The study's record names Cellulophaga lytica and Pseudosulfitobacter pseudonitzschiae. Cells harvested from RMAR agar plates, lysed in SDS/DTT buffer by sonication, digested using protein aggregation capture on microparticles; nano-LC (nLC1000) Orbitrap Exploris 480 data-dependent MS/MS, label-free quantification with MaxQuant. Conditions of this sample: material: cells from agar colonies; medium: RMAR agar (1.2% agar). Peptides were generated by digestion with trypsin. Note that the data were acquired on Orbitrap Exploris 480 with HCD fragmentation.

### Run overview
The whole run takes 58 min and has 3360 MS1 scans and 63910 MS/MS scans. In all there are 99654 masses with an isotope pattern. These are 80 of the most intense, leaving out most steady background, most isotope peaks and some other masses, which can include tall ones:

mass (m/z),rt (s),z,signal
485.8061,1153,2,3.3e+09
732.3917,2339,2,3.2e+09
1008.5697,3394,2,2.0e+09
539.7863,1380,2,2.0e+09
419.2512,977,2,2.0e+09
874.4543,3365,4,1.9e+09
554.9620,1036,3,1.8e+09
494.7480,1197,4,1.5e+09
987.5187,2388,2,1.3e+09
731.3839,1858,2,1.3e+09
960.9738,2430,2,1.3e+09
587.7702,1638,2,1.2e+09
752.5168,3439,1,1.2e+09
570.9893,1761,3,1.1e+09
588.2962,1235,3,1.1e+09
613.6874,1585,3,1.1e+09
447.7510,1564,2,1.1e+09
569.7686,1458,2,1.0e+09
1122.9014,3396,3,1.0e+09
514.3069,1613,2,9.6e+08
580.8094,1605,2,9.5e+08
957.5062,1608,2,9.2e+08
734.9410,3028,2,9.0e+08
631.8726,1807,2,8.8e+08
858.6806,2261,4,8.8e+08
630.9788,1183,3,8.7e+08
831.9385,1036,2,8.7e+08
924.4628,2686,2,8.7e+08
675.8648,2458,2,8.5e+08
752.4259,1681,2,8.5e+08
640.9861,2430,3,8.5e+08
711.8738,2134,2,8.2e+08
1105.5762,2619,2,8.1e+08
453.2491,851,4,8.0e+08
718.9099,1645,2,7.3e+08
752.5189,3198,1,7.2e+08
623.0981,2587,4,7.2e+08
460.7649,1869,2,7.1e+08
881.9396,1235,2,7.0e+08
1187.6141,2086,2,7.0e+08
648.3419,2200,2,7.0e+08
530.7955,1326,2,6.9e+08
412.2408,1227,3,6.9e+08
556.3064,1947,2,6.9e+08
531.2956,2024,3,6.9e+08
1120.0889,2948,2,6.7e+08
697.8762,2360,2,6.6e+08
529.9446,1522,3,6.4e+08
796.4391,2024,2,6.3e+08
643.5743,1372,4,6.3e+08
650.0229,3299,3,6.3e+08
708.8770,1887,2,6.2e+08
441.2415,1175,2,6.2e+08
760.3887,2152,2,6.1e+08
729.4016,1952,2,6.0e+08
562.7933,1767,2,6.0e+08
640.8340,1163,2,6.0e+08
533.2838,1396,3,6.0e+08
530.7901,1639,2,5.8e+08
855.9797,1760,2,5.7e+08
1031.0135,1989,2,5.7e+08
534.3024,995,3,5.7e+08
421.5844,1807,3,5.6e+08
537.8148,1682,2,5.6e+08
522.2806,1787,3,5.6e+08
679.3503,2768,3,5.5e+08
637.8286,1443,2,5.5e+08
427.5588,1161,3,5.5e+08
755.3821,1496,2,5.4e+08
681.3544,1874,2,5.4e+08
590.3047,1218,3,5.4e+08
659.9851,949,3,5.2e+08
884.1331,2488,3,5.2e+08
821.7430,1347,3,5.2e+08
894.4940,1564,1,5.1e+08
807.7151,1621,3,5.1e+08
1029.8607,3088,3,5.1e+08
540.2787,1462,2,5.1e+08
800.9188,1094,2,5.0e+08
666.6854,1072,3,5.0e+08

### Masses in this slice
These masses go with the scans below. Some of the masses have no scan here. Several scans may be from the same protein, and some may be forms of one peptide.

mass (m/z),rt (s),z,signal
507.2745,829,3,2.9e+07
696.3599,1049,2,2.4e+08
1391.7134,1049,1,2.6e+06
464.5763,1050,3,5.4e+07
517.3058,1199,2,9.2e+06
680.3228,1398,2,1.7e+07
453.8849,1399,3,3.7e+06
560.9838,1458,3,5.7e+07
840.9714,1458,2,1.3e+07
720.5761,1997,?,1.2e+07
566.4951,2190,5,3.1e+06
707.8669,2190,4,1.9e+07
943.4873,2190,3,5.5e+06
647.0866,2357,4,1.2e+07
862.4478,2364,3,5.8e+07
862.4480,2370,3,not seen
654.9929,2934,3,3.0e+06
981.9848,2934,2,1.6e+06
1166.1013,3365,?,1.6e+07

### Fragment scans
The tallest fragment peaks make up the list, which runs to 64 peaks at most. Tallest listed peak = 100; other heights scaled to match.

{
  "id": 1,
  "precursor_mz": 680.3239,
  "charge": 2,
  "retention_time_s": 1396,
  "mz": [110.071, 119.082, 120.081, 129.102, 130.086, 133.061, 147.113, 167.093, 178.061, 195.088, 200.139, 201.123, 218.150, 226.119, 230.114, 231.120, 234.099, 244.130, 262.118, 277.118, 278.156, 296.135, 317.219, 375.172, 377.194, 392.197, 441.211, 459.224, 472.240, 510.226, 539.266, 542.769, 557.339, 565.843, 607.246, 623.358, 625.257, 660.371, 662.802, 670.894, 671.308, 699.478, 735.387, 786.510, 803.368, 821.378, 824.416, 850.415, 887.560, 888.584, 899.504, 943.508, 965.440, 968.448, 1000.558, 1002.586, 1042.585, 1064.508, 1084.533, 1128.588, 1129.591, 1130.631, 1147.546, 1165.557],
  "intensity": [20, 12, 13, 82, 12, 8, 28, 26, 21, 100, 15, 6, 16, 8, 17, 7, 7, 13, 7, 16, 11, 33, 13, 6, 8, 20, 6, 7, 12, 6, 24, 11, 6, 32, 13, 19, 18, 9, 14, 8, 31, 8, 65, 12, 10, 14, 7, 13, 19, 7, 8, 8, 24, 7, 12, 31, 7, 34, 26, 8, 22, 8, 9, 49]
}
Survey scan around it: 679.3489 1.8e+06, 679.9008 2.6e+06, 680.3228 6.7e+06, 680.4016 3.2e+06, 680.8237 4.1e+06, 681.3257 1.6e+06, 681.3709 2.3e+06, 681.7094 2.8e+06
Match: GHTVDDPVFNMK - 99%
Matched peaks:
y1	147.11
y2	278.16
y3	392.20
y4	539.27
y6	735.39
y7	850.42
y8	965.44
y9	1064.51
y10	1165.56
b2	195.09
b3	296.14
b5	510.23
b6	625.26
b8	821.38
b9	968.45
y1-H2O	129.10
y1-NH3	130.09
y3-NH3	375.17
y10-H2O	1147.55
b4-H2O	377.19
b6-H2O	607.25
b8-H2O	803.37
a2	167.09
int. TV	201.12
int. FN	262.12
int. DPVF	459.22
immonium H	110.07
immonium F	120.08
Probably co-isolated: IDKDTSGLLVVAK [z=2] - y2 218.15, y3 317.22, b4 472.24, y7 699.48, y8 786.51, y9 887.56, b9 943.51, y10 1002.59, b10 1042.59

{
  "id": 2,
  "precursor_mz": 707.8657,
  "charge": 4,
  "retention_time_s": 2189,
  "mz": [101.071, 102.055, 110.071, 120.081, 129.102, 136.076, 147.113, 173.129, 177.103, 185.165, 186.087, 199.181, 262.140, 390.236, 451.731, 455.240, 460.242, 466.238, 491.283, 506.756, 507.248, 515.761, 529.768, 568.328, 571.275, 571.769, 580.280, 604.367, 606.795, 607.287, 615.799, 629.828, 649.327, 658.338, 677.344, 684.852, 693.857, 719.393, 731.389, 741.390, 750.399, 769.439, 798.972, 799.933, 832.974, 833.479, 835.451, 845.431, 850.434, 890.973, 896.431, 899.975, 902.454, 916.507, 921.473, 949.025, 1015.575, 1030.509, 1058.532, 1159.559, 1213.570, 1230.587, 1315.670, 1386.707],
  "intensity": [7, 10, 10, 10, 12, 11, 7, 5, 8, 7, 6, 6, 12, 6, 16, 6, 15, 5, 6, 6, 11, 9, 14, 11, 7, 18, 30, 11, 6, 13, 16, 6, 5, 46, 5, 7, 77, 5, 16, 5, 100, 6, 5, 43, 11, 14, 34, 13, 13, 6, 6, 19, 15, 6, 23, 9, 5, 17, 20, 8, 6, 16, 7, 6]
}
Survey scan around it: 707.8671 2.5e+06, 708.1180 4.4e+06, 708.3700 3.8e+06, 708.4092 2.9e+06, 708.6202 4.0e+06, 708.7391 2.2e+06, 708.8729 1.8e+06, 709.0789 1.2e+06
Match: GFLHLYNGQEAVLAGSLHAMDLTKDK - 99%
Matched peaks:
y1	147.11
y2	262.14
y3	390.24
y4	491.28
y5	604.37
y6	719.39
y7	850.43
y8	921.47
y9	1058.53
y9^2	529.77
y11^2	629.83
y12	1315.67
y12^2	658.34
y13	1386.71
y13^2	693.86
y14^2	750.40
y15^2	799.93
y16^2	835.45
y17^2	899.98
b4	455.24
b5	568.33
b6	731.39
b7	845.43
b8	902.45
b8^2	451.73
b9	1030.51
b9^2	515.76
b10	1159.56
b10^2	580.28
b11	1230.59
b11^2	615.80
y1-H2O	129.10
y12-H2O^2	649.33
y13-H2O^2	684.85
y14-H2O^2	741.39
y17-H2O^2	890.97
b9-H2O^2	506.76
b9-NH3^2	507.25
b10-H2O^2	571.28
b10-NH3^2	571.77
b11-NH3	1213.57
b11-H2O^2	606.80
b11-NH3^2	607.29
a2	177.10
int. GQ	186.09
immonium Q	101.07
immonium E	102.06
immonium H	110.07
immonium F	120.08
immonium Y	136.08

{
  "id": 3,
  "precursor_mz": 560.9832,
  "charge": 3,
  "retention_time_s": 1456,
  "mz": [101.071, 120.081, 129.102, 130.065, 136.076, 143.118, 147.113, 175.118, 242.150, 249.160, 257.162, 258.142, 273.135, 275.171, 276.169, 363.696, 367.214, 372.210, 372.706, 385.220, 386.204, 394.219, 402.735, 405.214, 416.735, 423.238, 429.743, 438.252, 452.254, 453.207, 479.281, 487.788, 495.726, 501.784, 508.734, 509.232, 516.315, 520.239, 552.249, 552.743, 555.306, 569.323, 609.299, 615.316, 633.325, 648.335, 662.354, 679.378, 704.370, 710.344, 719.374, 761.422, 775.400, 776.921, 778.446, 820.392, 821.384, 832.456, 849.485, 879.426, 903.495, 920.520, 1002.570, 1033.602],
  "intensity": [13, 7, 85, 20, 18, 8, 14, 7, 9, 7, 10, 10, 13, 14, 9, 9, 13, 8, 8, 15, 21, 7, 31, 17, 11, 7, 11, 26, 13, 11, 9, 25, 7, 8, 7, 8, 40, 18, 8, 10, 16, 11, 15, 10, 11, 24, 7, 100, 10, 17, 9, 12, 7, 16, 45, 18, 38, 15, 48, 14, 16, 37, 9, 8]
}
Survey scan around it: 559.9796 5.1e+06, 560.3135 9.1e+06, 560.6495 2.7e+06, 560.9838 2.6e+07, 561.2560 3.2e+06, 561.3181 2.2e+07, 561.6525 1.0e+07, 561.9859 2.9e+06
Match: KFEDKLAAVYIQQK - 99%
Matched peaks:
y1	147.11
y2	275.17
y4	516.32
y5	679.38
y6	778.45
y7	849.49
y8	920.52
y9	1033.60
y13^2	776.92
b2	276.17
b3	405.21
b4	520.24
b5	648.34
b6	761.42
b7	832.46
b7^2	416.74
b8	903.50
b8^2	452.25
b9	1002.57
b9^2	501.78
y1-H2O	129.10
y2-H2O	257.16
y2-NH3	258.14
y3-H2O	385.22
y3-NH3	386.20
y5-NH3	662.35
b6-H2O^2	372.21
precursor-NH3^3	555.31
int. IQ	242.15
immonium Q	101.07
immonium F	120.08
immonium Y	136.08

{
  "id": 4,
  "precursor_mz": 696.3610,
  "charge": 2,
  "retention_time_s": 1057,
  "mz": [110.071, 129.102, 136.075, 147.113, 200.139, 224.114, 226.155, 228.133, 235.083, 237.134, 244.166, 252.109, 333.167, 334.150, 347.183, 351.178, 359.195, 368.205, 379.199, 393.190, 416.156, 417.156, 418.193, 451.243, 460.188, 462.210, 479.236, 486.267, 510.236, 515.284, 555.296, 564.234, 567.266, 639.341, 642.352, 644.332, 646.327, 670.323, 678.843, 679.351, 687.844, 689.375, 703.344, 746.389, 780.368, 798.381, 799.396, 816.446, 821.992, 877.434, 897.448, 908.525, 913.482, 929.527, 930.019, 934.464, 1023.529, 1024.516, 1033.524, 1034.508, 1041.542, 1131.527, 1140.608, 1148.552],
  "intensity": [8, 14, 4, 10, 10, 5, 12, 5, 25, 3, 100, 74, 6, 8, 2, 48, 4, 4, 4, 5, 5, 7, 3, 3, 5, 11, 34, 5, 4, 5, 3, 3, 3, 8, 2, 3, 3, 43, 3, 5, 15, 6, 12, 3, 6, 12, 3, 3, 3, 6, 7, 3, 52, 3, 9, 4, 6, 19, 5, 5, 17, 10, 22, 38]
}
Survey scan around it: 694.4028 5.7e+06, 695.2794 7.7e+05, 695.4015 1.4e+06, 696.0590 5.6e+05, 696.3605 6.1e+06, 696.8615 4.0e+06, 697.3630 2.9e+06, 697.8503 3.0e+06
Match: NHVQPIGMGVDPK - 99%
Matched peaks:
y1	147.11
y2	244.17
y3	359.20
y5	515.28
y6	646.33
y7	703.34
y9	913.48
y10	1041.54
y11	1140.61
y12^2	639.34
b2	252.11
b3	351.18
b4	479.24
b6	689.38
b7	746.39
b8	877.43
b9	934.46
b10	1033.52
b11	1148.55
y1-H2O	129.10
y2-H2O	226.16
y8-NH3	799.40
y10-H2O	1023.53
y10-NH3	1024.52
b2-NH3	235.08
b3-H2O	333.17
b3-NH3	334.15
b4-NH3	462.21
b11-NH3	1131.53
a2	224.11
a4	451.24
precursor-NH3^2	687.84
int. VQ-CO	200.14
int. VQ	228.13
int. HV	237.13
int. PIGMGV	555.30
immonium H	110.07

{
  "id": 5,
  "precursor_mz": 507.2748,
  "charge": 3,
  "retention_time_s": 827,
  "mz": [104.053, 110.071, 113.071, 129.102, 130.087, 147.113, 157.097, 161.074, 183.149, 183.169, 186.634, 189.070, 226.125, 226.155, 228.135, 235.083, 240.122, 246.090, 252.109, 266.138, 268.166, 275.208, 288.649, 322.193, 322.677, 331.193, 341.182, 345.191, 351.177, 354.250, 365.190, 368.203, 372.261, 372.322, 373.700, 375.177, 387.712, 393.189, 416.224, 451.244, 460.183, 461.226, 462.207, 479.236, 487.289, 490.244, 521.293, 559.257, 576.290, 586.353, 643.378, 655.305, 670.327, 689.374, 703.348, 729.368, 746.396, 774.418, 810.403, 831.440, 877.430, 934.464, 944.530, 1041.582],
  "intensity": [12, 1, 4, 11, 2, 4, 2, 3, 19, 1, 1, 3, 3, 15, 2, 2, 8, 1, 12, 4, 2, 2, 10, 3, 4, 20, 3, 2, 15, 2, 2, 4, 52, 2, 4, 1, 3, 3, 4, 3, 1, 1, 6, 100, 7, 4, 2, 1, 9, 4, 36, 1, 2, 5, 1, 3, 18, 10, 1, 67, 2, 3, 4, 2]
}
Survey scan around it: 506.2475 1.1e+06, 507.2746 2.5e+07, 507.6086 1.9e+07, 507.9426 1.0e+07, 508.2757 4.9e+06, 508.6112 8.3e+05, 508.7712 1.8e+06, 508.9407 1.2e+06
Compared with scan 4, the neutral mass is about 128.10 Da heavier. Shared peaks include scan 4's b2, b3, b4, b6, b7, b8, b9 and y1. Moved by the same mass: scan 4's y2 to 372.26 (y3 here), y3 to 487.29 (y4 here), y5 to 643.38 (y6 here), y6 to 774.42 (y7 here), y7 to 831.44 (y8 here).
Match: NHVQPIGMGVDPKK - 99%
Matched peaks:
y1	147.11
y2	275.21
y3	372.26
y3^2	186.63
y4	487.29
y5	586.35
y6	643.38
y6^2	322.19
y7	774.42
y7^2	387.71
y8	831.44
y8^2	416.22
y9	944.53
y10	1041.58
y10^2	521.29
b2	252.11
b3	351.18
b4	479.24
b4^2	240.12
b5	576.29
b5^2	288.65
b6	689.37
b6^2	345.19
b7	746.40
b7^2	373.70
b8	877.43
b9	934.46
y1-H2O	129.10
y1-NH3	130.09
y3-H2O	354.25
b2-NH3	235.08
b4-H2O	461.23
b4-NH3	462.21
b7-NH3	729.37
b7-NH3^2	365.19
a4	451.24
int. GV	157.10
int. GM-CO	161.07
int. GM	189.07
int. PK	226.16
int. VQ	228.14
int. GMG	246.09
int. PIG	268.17
int. DPK	341.18
immonium M	104.05
immonium H	110.07

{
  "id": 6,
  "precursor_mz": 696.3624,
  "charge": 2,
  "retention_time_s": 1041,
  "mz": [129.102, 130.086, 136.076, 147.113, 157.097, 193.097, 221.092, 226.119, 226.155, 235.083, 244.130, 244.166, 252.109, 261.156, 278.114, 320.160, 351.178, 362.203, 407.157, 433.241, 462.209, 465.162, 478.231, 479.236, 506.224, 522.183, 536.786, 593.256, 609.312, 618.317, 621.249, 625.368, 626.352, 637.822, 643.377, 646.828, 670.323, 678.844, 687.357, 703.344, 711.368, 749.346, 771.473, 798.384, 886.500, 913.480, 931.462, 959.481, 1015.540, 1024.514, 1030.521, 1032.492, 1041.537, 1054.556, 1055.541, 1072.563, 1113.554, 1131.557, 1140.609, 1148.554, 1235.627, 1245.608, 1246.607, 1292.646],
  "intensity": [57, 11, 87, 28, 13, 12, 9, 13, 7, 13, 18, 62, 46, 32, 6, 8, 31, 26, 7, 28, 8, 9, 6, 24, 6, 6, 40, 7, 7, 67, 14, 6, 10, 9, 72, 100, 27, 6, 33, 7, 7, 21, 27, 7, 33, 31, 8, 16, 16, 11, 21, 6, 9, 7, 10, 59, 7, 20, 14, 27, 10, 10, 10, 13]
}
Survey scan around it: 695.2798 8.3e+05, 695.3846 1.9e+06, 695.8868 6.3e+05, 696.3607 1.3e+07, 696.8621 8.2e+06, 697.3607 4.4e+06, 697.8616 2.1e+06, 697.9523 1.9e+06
Same precursor as scan 4 and at about the same time. Recurring here: scan 4's b4, b11, y1, y2, y7, y9, y10 and y11.
Match: NHVQPIGMGVDPK - 99%
Matched peaks:
y1	147.11
y2	244.17
y7	703.34
y9	913.48
y10	1041.54
y11	1140.61
b2	252.11
b3	351.18
b4	479.24
b11	1148.55
b12	1245.61
y1-H2O	129.10
y1-NH3	130.09
y2-H2O	226.16
y10-NH3	1024.51
b2-NH3	235.08
b4-NH3	462.21
precursor-H2O^2	687.36
b12+i	1246.61

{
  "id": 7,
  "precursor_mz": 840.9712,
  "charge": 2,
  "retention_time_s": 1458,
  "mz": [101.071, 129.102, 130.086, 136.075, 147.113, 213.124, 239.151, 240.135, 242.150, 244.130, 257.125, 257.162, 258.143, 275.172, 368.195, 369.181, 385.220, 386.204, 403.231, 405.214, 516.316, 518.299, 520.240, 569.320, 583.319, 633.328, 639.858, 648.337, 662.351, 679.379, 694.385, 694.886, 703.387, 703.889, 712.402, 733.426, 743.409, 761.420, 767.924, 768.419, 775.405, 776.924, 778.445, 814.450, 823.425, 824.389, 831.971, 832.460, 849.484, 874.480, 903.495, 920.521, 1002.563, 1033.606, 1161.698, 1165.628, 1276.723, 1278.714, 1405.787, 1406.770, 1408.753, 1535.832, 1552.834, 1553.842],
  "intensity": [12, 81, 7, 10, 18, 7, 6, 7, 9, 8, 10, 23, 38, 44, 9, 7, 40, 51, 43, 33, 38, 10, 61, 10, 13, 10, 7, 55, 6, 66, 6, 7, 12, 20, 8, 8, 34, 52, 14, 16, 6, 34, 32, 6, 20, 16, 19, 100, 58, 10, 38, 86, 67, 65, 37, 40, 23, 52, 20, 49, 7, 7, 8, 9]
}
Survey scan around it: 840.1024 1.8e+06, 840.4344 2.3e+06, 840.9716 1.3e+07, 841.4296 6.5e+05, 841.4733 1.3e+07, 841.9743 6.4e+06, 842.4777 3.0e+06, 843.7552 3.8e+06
The same neutral mass as scan 3, at another charge and at about the same time. Recurring here: that scan's y2, y4, y5, y6, y7, y8, y9 and y13^2.
Match: KFEDKLAAVYIQQK - 99%
Matched peaks:
y1	147.11
y2	275.17
y3	403.23
y4	516.32
y5	679.38
y6	778.45
y7	849.48
y8	920.52
y9	1033.61
y10	1161.70
y11	1276.72
y12^2	703.39
y13	1552.83
y13^2	776.92
b3	405.21
b4	520.24
b5	648.34
b6	761.42
b7	832.46
b8	903.50
b9	1002.56
b10	1165.63
b10^2	583.32
b11	1278.71
b11^2	639.86
b12	1406.77
b12^2	703.89
b13^2	767.92
y1-H2O	129.10
y1-NH3	130.09
y2-H2O	257.16
y2-NH3	258.14
y3-H2O	385.22
y3-NH3	386.20
y5-NH3	662.35
y12-H2O^2	694.39
b6-H2O	743.41
b7-H2O	814.45
b12-H2O^2	694.89
a6	733.43
precursor-H2O^2	831.97
int. IQ	242.15
int. DK	244.13
int. QQ	257.13
immonium Q	101.07
immonium Y	136.08
b13^2+i	768.42
y13+i	1553.84

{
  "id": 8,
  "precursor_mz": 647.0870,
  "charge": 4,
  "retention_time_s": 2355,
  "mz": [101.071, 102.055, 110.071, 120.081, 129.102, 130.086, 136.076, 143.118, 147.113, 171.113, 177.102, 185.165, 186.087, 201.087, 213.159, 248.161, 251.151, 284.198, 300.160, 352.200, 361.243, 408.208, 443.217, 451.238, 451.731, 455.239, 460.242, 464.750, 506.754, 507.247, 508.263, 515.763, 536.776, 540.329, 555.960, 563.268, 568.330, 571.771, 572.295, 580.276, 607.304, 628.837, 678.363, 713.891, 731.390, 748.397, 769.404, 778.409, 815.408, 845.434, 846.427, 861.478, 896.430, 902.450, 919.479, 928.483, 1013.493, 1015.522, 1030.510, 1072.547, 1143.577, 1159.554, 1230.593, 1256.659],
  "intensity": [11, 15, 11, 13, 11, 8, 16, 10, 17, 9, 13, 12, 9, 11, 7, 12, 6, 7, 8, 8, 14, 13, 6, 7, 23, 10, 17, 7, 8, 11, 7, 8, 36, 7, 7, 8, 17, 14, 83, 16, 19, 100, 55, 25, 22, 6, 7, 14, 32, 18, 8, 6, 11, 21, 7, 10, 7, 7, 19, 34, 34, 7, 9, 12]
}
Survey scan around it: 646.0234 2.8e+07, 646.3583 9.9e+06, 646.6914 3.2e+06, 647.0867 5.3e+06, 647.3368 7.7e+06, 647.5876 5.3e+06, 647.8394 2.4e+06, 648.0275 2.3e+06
Compared with scan 2, this peptide measures about 243.11 Da lighter. The peaks in common include scan 2's b8, b8^2, b9, b9^2, b10, b10^2, b11 and y1. Shifted by that mass, divided by the ion's charge: that scan's y4 to 248.16 (y2 here), y5 to 361.24 (y3 here), y9 to 815.41 (y7 here), y9^2 to 408.21 (y7^2 here), y11^2 to 508.26 (y9^2 here).
Match: GFLHLYNGQEAVLAGSLHAMDLTK - 99%
Matched peaks:
y1	147.11
y2	248.16
y3	361.24
y5	607.30
y7	815.41
y7^2	408.21
y8	928.48
y8^2	464.75
y9	1015.52
y9^2	508.26
y10	1072.55
y10^2	536.78
y11	1143.58
y11^2	572.30
y12	1256.66
y12^2	628.84
y13^2	678.36
y14^2	713.89
y15^2	778.41
b4	455.24
b5	568.33
b6	731.39
b7	845.43
b8	902.45
b8^2	451.73
b9	1030.51
b9^2	515.76
b10	1159.55
b10^2	580.28
b11	1230.59
y1-H2O	129.10
y1-NH3	130.09
y15-H2O^2	769.40
b8-NH3^2	443.22
b9-NH3	1013.49
b9-H2O^2	506.75
b9-NH3^2	507.25
b10-NH3^2	571.77
b14-H2O^2	748.40
a2	177.10
a5	540.33
int. AV-CO	143.12
int. AV	171.11
int. VL-CO	185.17
int. GQ	186.09
int. EA	201.09
int. VL	213.16
int. LH	251.15
int. AVL	284.20
immonium Q	101.07
immonium E	102.06
immonium H	110.07
immonium F	120.08
immonium Y	136.08

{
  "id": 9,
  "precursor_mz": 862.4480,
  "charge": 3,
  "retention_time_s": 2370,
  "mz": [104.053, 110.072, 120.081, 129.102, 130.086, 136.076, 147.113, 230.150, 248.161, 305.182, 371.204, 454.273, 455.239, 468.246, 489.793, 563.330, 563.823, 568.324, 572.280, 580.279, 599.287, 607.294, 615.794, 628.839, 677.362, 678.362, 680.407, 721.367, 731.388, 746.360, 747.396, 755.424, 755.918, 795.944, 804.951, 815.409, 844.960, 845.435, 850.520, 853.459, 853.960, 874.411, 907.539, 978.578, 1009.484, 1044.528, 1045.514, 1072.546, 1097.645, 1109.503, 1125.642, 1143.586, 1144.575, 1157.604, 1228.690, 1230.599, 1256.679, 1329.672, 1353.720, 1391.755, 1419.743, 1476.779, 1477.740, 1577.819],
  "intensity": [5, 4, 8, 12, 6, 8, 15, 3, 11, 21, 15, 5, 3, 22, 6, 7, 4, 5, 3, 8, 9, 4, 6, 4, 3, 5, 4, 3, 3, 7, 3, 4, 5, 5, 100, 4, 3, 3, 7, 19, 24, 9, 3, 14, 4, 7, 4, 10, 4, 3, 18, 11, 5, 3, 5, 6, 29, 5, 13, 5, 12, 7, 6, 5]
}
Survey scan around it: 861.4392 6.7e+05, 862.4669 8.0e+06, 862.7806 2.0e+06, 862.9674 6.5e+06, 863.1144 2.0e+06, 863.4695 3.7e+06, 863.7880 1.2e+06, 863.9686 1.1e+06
Same neutral mass as scan 8, at another charge and at about the same time. Recurring here: that scan's b11, y1, y2, y7, y10, y11, y12 and y12^2.
Match: GFLHLYNGQEAVLAGSLHAMDLTK - 99%
Matched peaks:
y1	147.11
y2	248.16
y7	815.41
y10	1072.55
y11	1143.59
y12	1256.68
y12^2	628.84
b4	455.24
b5	568.32
b6	731.39
b7	845.44
b10^2	580.28
b11	1230.60
b11^2	615.79
b12	1329.67
y1-H2O	129.10
y1-NH3	130.09
y2-H2O	230.15
b11-NH3^2	607.29
immonium M	104.05
immonium H	110.07
immonium F	120.08
immonium Y	136.08
Probably co-isolated: DVRPVLGIGAFMYGTK [z=2] - y3 305.18, b3 371.20, y4 468.25, y5 599.29, b6 680.41, y6 746.36, b8 850.52, y8 874.41, b9 907.54, b10 978.58, b11 1125.64, y11 1157.60, y13 1353.72, b13 1419.74, b15 1577.82

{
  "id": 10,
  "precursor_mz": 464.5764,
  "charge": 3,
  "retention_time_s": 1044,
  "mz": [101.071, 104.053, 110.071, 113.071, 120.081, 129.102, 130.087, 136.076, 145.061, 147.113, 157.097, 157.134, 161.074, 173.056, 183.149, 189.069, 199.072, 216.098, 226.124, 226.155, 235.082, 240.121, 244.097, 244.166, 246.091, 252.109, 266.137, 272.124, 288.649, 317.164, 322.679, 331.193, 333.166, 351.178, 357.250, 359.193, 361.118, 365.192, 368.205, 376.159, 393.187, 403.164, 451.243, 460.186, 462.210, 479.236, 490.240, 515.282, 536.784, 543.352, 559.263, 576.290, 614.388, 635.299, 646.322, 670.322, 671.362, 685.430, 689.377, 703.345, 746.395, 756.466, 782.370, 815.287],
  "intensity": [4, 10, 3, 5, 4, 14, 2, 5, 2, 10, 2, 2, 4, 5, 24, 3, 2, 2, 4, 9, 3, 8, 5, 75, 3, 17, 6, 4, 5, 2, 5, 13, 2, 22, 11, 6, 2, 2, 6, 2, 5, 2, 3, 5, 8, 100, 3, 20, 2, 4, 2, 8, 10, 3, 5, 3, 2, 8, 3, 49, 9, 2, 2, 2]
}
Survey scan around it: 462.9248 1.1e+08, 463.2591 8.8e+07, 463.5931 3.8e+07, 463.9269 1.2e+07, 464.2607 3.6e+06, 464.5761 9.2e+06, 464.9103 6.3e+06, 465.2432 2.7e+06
The same neutral mass as scan 4, at another charge and at about the same time. Shared peaks include that scan's b6, b7, y1, y2, y3, y5, y6 and y7.
Match: NHVQPIGMGVDPK - 99%
Matched peaks:
y1	147.11
y2	244.17
y3	359.19
y5	515.28
y6	646.32
y7	703.35
b2	252.11
b3	351.18
b4	479.24
b4^2	240.12
b5	576.29
b5^2	288.65
b6	689.38
b7	746.40
y1-H2O	129.10
y1-NH3	130.09
y2-H2O	226.16
b2-NH3	235.08
b3-H2O	333.17
b4-NH3	462.21
b5-NH3	559.26
b6-H2O	671.36
b7-NH3^2	365.19
a4	451.24
int. GV	157.10
int. GM-CO	161.07
int. GM	189.07
int. GMG	246.09
int. GVD	272.12
int. MGVD	403.16
immonium Q	101.07
immonium M	104.05
immonium H	110.07

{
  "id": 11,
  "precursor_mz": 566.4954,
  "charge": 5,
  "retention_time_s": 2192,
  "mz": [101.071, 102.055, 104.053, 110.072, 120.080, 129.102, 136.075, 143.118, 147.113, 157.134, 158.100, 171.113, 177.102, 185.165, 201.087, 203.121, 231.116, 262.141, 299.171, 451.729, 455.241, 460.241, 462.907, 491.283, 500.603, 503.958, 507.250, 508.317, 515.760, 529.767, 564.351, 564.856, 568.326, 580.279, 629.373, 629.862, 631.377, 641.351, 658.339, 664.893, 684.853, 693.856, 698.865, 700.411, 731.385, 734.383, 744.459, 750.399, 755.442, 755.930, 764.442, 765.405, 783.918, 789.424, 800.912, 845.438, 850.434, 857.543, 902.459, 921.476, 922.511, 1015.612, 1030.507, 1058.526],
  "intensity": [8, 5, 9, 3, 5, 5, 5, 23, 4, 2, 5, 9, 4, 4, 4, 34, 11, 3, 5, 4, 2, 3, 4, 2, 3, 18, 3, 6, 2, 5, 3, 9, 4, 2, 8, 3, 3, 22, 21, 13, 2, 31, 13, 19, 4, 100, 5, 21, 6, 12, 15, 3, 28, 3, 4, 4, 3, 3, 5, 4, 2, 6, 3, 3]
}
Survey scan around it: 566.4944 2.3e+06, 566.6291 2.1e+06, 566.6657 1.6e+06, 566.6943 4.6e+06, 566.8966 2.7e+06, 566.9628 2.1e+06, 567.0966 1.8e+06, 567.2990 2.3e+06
The same neutral mass as scan 2, in a different charge state and at about the same time. Recurring here: that scan's y4, y7, y8, y9, y9^2, y12^2, y13^2 and y14^2.
Match: GFLHLYNGQEAVLAGSLHAMDLTKDK - 99%
Matched peaks:
y1	147.11
y2	262.14
y4	491.28
y7	850.43
y8	921.48
y9	1058.53
y9^2	529.77
y12^2	658.34
y13^2	693.86
y13^3	462.91
y14^2	750.40
y14^3	500.60
b4	455.24
b5	568.33
b6	731.39
b7	845.44
b8	902.46
b8^2	451.73
b9	1030.51
b9^2	515.76
b10^2	580.28
y1-H2O	129.10
y13-H2O^2	684.85
b9-NH3^2	507.25
a2	177.10
immonium Q	101.07
immonium E	102.06
immonium M	104.05
immonium H	110.07
immonium F	120.08
immonium Y	136.08

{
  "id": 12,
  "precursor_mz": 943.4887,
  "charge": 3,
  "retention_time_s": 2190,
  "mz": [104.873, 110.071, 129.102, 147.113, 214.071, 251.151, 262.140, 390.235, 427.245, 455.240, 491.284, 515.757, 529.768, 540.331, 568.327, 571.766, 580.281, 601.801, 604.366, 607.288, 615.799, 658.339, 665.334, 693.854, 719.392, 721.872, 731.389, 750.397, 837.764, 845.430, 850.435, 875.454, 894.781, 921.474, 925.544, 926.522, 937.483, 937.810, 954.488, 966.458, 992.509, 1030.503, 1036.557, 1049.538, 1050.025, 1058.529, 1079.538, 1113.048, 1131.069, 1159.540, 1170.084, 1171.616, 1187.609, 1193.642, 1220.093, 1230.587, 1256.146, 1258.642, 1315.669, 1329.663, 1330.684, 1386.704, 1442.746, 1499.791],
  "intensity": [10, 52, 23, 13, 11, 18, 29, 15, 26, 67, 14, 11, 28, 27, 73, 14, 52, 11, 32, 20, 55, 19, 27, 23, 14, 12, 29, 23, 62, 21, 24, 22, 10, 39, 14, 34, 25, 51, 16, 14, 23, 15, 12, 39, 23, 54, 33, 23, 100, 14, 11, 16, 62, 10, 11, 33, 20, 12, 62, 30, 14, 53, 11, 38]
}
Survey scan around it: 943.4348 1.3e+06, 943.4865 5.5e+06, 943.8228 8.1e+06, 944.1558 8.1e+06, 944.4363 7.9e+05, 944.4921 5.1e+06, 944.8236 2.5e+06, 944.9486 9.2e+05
Same neutral mass as scan 11, in a different charge state and at about the same time. Recurring here: scan 11's y4, y7, y8, y9, y9^2, y12^2, y13^2 and y14^2.
Match: GFLHLYNGQEAVLAGSLHAMDLTKDK - 99%
Matched peaks:
y1	147.11
y2	262.14
y3	390.24
y4	491.28
y5	604.37
y6	719.39
y7	850.44
y8	921.47
y9	1058.53
y9^2	529.77
y10	1171.62
y11	1258.64
y12	1315.67
y12^2	658.34
y13	1386.70
y13^2	693.85
y14	1499.79
y14^2	750.40
y19^2	992.51
y20^2	1049.54
y21^2	1131.07
y22^2	1187.61
y23^2	1256.15
y23^3	837.76
y24^3	875.45
b4	455.24
b5	568.33
b6	731.39
b7	845.43
b9	1030.50
b9^2	515.76
b10	1159.54
b10^2	580.28
b11	1230.59
b11^2	615.80
b12	1329.66
b12^2	665.33
b13	1442.75
b13^2	721.87
b18^2	954.49
b21^2	1113.05
y1-H2O	129.10
b10-NH3^2	571.77
b11-NH3^2	607.29
a4	427.25
a5	540.33
precursor-H2O^3	937.48
precursor-NH3^3	937.81
int. LH	251.15
immonium H	110.07

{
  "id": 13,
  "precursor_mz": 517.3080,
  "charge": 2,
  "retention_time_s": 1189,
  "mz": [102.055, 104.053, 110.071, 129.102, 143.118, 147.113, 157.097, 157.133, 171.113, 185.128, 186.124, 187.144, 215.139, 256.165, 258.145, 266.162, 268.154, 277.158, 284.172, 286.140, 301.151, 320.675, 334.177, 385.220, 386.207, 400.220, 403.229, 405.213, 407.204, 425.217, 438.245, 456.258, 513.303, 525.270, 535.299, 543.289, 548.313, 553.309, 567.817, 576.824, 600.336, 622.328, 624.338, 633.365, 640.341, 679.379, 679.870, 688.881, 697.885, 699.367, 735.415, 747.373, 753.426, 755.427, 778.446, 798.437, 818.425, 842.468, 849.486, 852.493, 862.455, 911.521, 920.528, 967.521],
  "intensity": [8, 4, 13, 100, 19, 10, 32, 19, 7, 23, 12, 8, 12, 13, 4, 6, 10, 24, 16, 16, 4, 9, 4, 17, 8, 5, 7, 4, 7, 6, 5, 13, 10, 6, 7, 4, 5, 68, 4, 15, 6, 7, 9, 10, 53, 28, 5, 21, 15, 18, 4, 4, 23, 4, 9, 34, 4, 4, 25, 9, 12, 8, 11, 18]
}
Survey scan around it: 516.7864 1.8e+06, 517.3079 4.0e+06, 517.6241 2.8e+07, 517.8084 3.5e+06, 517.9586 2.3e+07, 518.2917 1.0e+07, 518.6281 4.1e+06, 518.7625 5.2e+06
Relative to scan 3, this peptide measures about 647.33 Da lighter. The peaks in common include that scan's y1, y5, y6, y7 and y8. Moved by the same mass: that scan's b7 to 185.13 (b2 here), b8 to 256.17 (b3 here).
Match: LAAVYIQQK - 99%
Matched peaks:
y1	147.11
y3	403.23
y5	679.38
y6	778.45
y7	849.49
y8	920.53
b2	185.13
b3	256.17
y1-H2O	129.10
y2-NH3	258.15
y3-NH3	386.21
a2	157.13
Probably co-isolated: GVEIGKDVLSPATHK [z=3] - b2 157.10, y2 284.17, b3 286.14, y3 385.22, y4 456.26, y5 553.31, y6 640.34, b7 699.37, y7 753.43, b8 798.44, y8 852.49, b9 911.52, y9 967.52

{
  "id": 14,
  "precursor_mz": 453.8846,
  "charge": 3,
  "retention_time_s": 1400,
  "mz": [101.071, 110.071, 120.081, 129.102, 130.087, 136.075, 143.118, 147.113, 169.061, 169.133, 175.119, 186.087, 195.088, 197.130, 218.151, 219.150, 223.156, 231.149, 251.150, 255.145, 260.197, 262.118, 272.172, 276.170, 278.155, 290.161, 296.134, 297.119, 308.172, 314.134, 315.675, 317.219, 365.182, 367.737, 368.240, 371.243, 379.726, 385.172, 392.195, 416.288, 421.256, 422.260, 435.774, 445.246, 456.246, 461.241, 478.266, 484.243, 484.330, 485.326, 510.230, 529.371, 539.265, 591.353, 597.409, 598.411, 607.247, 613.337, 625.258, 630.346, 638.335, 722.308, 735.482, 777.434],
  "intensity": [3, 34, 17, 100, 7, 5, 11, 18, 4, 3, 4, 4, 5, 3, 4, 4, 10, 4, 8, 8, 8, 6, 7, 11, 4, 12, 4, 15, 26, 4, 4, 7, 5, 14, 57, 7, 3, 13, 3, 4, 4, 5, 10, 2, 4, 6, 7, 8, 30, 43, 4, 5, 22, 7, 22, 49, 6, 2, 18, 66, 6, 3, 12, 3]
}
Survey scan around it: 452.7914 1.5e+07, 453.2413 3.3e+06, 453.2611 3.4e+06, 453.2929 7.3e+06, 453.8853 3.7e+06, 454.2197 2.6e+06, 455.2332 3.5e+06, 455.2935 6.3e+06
The same neutral mass as scan 1, in a different charge state and at about the same time. Shared peaks include that scan's b2, b3, b5, b6, y1, y2, y3 and y4.
Match: GHTVDDPVFNMK - 99%
Matched peaks:
y1	147.11
y2	278.16
y3	392.20
y4	539.27
y5	638.34
b2	195.09
b3	296.13
b5	510.23
b6	625.26
b7	722.31
y1-H2O	129.10
y1-NH3	130.09
b6-H2O	607.25
immonium H	110.07
immonium F	120.08

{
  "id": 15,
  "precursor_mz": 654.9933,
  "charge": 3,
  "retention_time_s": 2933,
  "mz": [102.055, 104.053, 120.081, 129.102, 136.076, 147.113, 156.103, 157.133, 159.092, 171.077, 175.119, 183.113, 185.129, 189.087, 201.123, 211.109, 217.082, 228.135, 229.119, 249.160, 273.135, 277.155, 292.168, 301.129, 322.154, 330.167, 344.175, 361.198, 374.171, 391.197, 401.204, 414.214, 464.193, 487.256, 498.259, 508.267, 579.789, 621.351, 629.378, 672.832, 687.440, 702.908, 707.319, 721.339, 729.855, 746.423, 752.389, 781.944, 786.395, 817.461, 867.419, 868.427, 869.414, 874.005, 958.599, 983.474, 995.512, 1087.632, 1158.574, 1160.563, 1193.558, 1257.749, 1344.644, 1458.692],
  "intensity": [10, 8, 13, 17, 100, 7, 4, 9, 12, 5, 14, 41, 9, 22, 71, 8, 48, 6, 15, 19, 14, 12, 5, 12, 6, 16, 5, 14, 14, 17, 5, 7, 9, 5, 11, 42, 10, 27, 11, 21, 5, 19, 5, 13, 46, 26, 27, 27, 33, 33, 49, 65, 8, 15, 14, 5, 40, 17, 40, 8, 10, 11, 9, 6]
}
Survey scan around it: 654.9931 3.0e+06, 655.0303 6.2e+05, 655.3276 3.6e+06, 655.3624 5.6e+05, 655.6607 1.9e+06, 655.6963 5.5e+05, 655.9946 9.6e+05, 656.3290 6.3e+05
Match: EVYLNWYKDMLFWR - 99%
Matched peaks:
y1	175.12
y2	361.20
y3	508.27
y4	621.35
y5	752.39
y6	867.42
y7	995.51
y7^2	498.26
y8	1158.57
y8^2	579.79
y9	1344.64
y9^2	672.83
y10	1458.69
y10^2	729.86
y11^2	786.40
b2	229.12
y2-NH3	344.18
y10-NH3^2	721.34
b2-H2O	211.11
b3-H2O	374.17
b4-H2O	487.26
b9-H2O	1193.56
a1	102.06
a2	201.12
int. LN	228.14
int. YL-CO	249.16
int. NW-CO	273.14
int. YL	277.16
int. YK	292.17
int. NW	301.13
int. YLN	391.20
int. LNW	414.21
int. NWY	464.19
immonium M	104.05
immonium F	120.08
immonium Y	136.08
immonium W	159.09
Probably co-isolated: SEIAASFGIESALKELGLK [z=3] - y1 147.11, b2 217.08, b3 330.17, b4 401.20, y6 687.44, y9 958.60, y10 1087.63, y12 1257.75

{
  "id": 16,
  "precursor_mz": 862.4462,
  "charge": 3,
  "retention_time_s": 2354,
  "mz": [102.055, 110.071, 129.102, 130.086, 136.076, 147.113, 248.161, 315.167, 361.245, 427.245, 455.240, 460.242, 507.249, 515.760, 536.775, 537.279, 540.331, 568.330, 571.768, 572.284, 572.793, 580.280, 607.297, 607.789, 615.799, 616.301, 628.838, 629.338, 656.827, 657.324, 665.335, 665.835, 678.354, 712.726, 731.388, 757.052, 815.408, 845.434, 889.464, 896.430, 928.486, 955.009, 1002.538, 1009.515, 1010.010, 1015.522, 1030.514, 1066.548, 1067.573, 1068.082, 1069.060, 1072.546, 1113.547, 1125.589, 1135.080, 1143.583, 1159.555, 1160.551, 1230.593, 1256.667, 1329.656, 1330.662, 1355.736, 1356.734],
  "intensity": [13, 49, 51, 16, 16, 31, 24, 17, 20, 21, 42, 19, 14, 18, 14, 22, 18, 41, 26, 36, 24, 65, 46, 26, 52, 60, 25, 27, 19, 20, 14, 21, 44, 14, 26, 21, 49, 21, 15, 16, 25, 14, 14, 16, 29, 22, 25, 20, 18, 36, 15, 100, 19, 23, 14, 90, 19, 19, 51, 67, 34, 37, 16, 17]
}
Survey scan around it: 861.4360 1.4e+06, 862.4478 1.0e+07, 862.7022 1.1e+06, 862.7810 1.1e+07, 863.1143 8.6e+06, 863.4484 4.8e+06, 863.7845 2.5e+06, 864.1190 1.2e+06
Same neutral mass as scan 8, in a different charge state and at about the same time. Recurring here: that scan's y7, y8, y9, y10, y10^2, y11, y12 and y12^2.
Match: GFLHLYNGQEAVLAGSLHAMDLTK - 99%
Matched peaks:
y1	147.11
y2	248.16
y3	361.25
y6	678.35
y7	815.41
y8	928.49
y9	1015.52
y10	1072.55
y10^2	536.78
y11	1143.58
y12	1256.67
y12^2	628.84
y13	1355.74
b4	455.24
b5	568.33
b6	731.39
b7	845.43
b9	1030.51
b9^2	515.76
b10	1159.56
b10^2	580.28
b11	1230.59
b11^2	615.80
b12	1329.66
b12^2	665.34
y1-H2O	129.10
y1-NH3	130.09
b9-NH3^2	507.25
b10-NH3^2	571.77
a4	427.25
a5	540.33
immonium E	102.06
immonium H	110.07
immonium Y	136.08
b11^2+i	616.30
y12^2+i	629.34
b12^2+i	665.84
b10+i	1160.55
b12+i	1330.66
y13+i	1356.73

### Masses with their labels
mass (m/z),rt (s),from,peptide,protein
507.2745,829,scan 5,NHVQPIGMGVDPKK,pdhA
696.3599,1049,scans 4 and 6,NHVQPIGMGVDPK,pdhA
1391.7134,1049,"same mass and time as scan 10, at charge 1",NHVQPIGMGVDPK,pdhA
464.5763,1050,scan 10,NHVQPIGMGVDPK,pdhA
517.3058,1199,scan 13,LAAVYIQQK,pdhA
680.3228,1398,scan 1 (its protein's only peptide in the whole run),GHTVDDPVFNMK,"Cytochrome c biogenesis protein, transmembrane region (F0RIQ7) (rests on one peptide)"
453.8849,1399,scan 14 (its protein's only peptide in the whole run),GHTVDDPVFNMK,"Cytochrome c biogenesis protein, transmembrane region (F0RIQ7) (rests on one peptide)"
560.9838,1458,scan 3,KFEDKLAAVYIQQK,pdhA
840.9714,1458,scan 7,KFEDKLAAVYIQQK,pdhA
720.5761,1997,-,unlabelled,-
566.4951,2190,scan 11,GFLHLYNGQEAVLAGSLHAMDLTKDK,pdhA
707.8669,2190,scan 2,GFLHLYNGQEAVLAGSLHAMDLTKDK,pdhA
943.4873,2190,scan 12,GFLHLYNGQEAVLAGSLHAMDLTKDK,pdhA
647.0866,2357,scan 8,GFLHLYNGQEAVLAGSLHAMDLTK,pdhA
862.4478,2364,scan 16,GFLHLYNGQEAVLAGSLHAMDLTK,pdhA
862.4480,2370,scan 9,GFLHLYNGQEAVLAGSLHAMDLTK,pdhA
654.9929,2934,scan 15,EVYLNWYKDMLFWR,pdhA
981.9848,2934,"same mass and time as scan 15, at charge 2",EVYLNWYKDMLFWR,pdhA
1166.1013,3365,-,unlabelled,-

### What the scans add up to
- Scans 2, 3, 4, 5, 6, 7, 8, 9, 10, 11, 12, 13, 15 and 16: 7 peptides of Pyruvate dehydrogenase E1 component subunit alpha (pdhA, F0REB7). These scans cover residues 7-34, 37-62 and 69-82 of its 332 residues.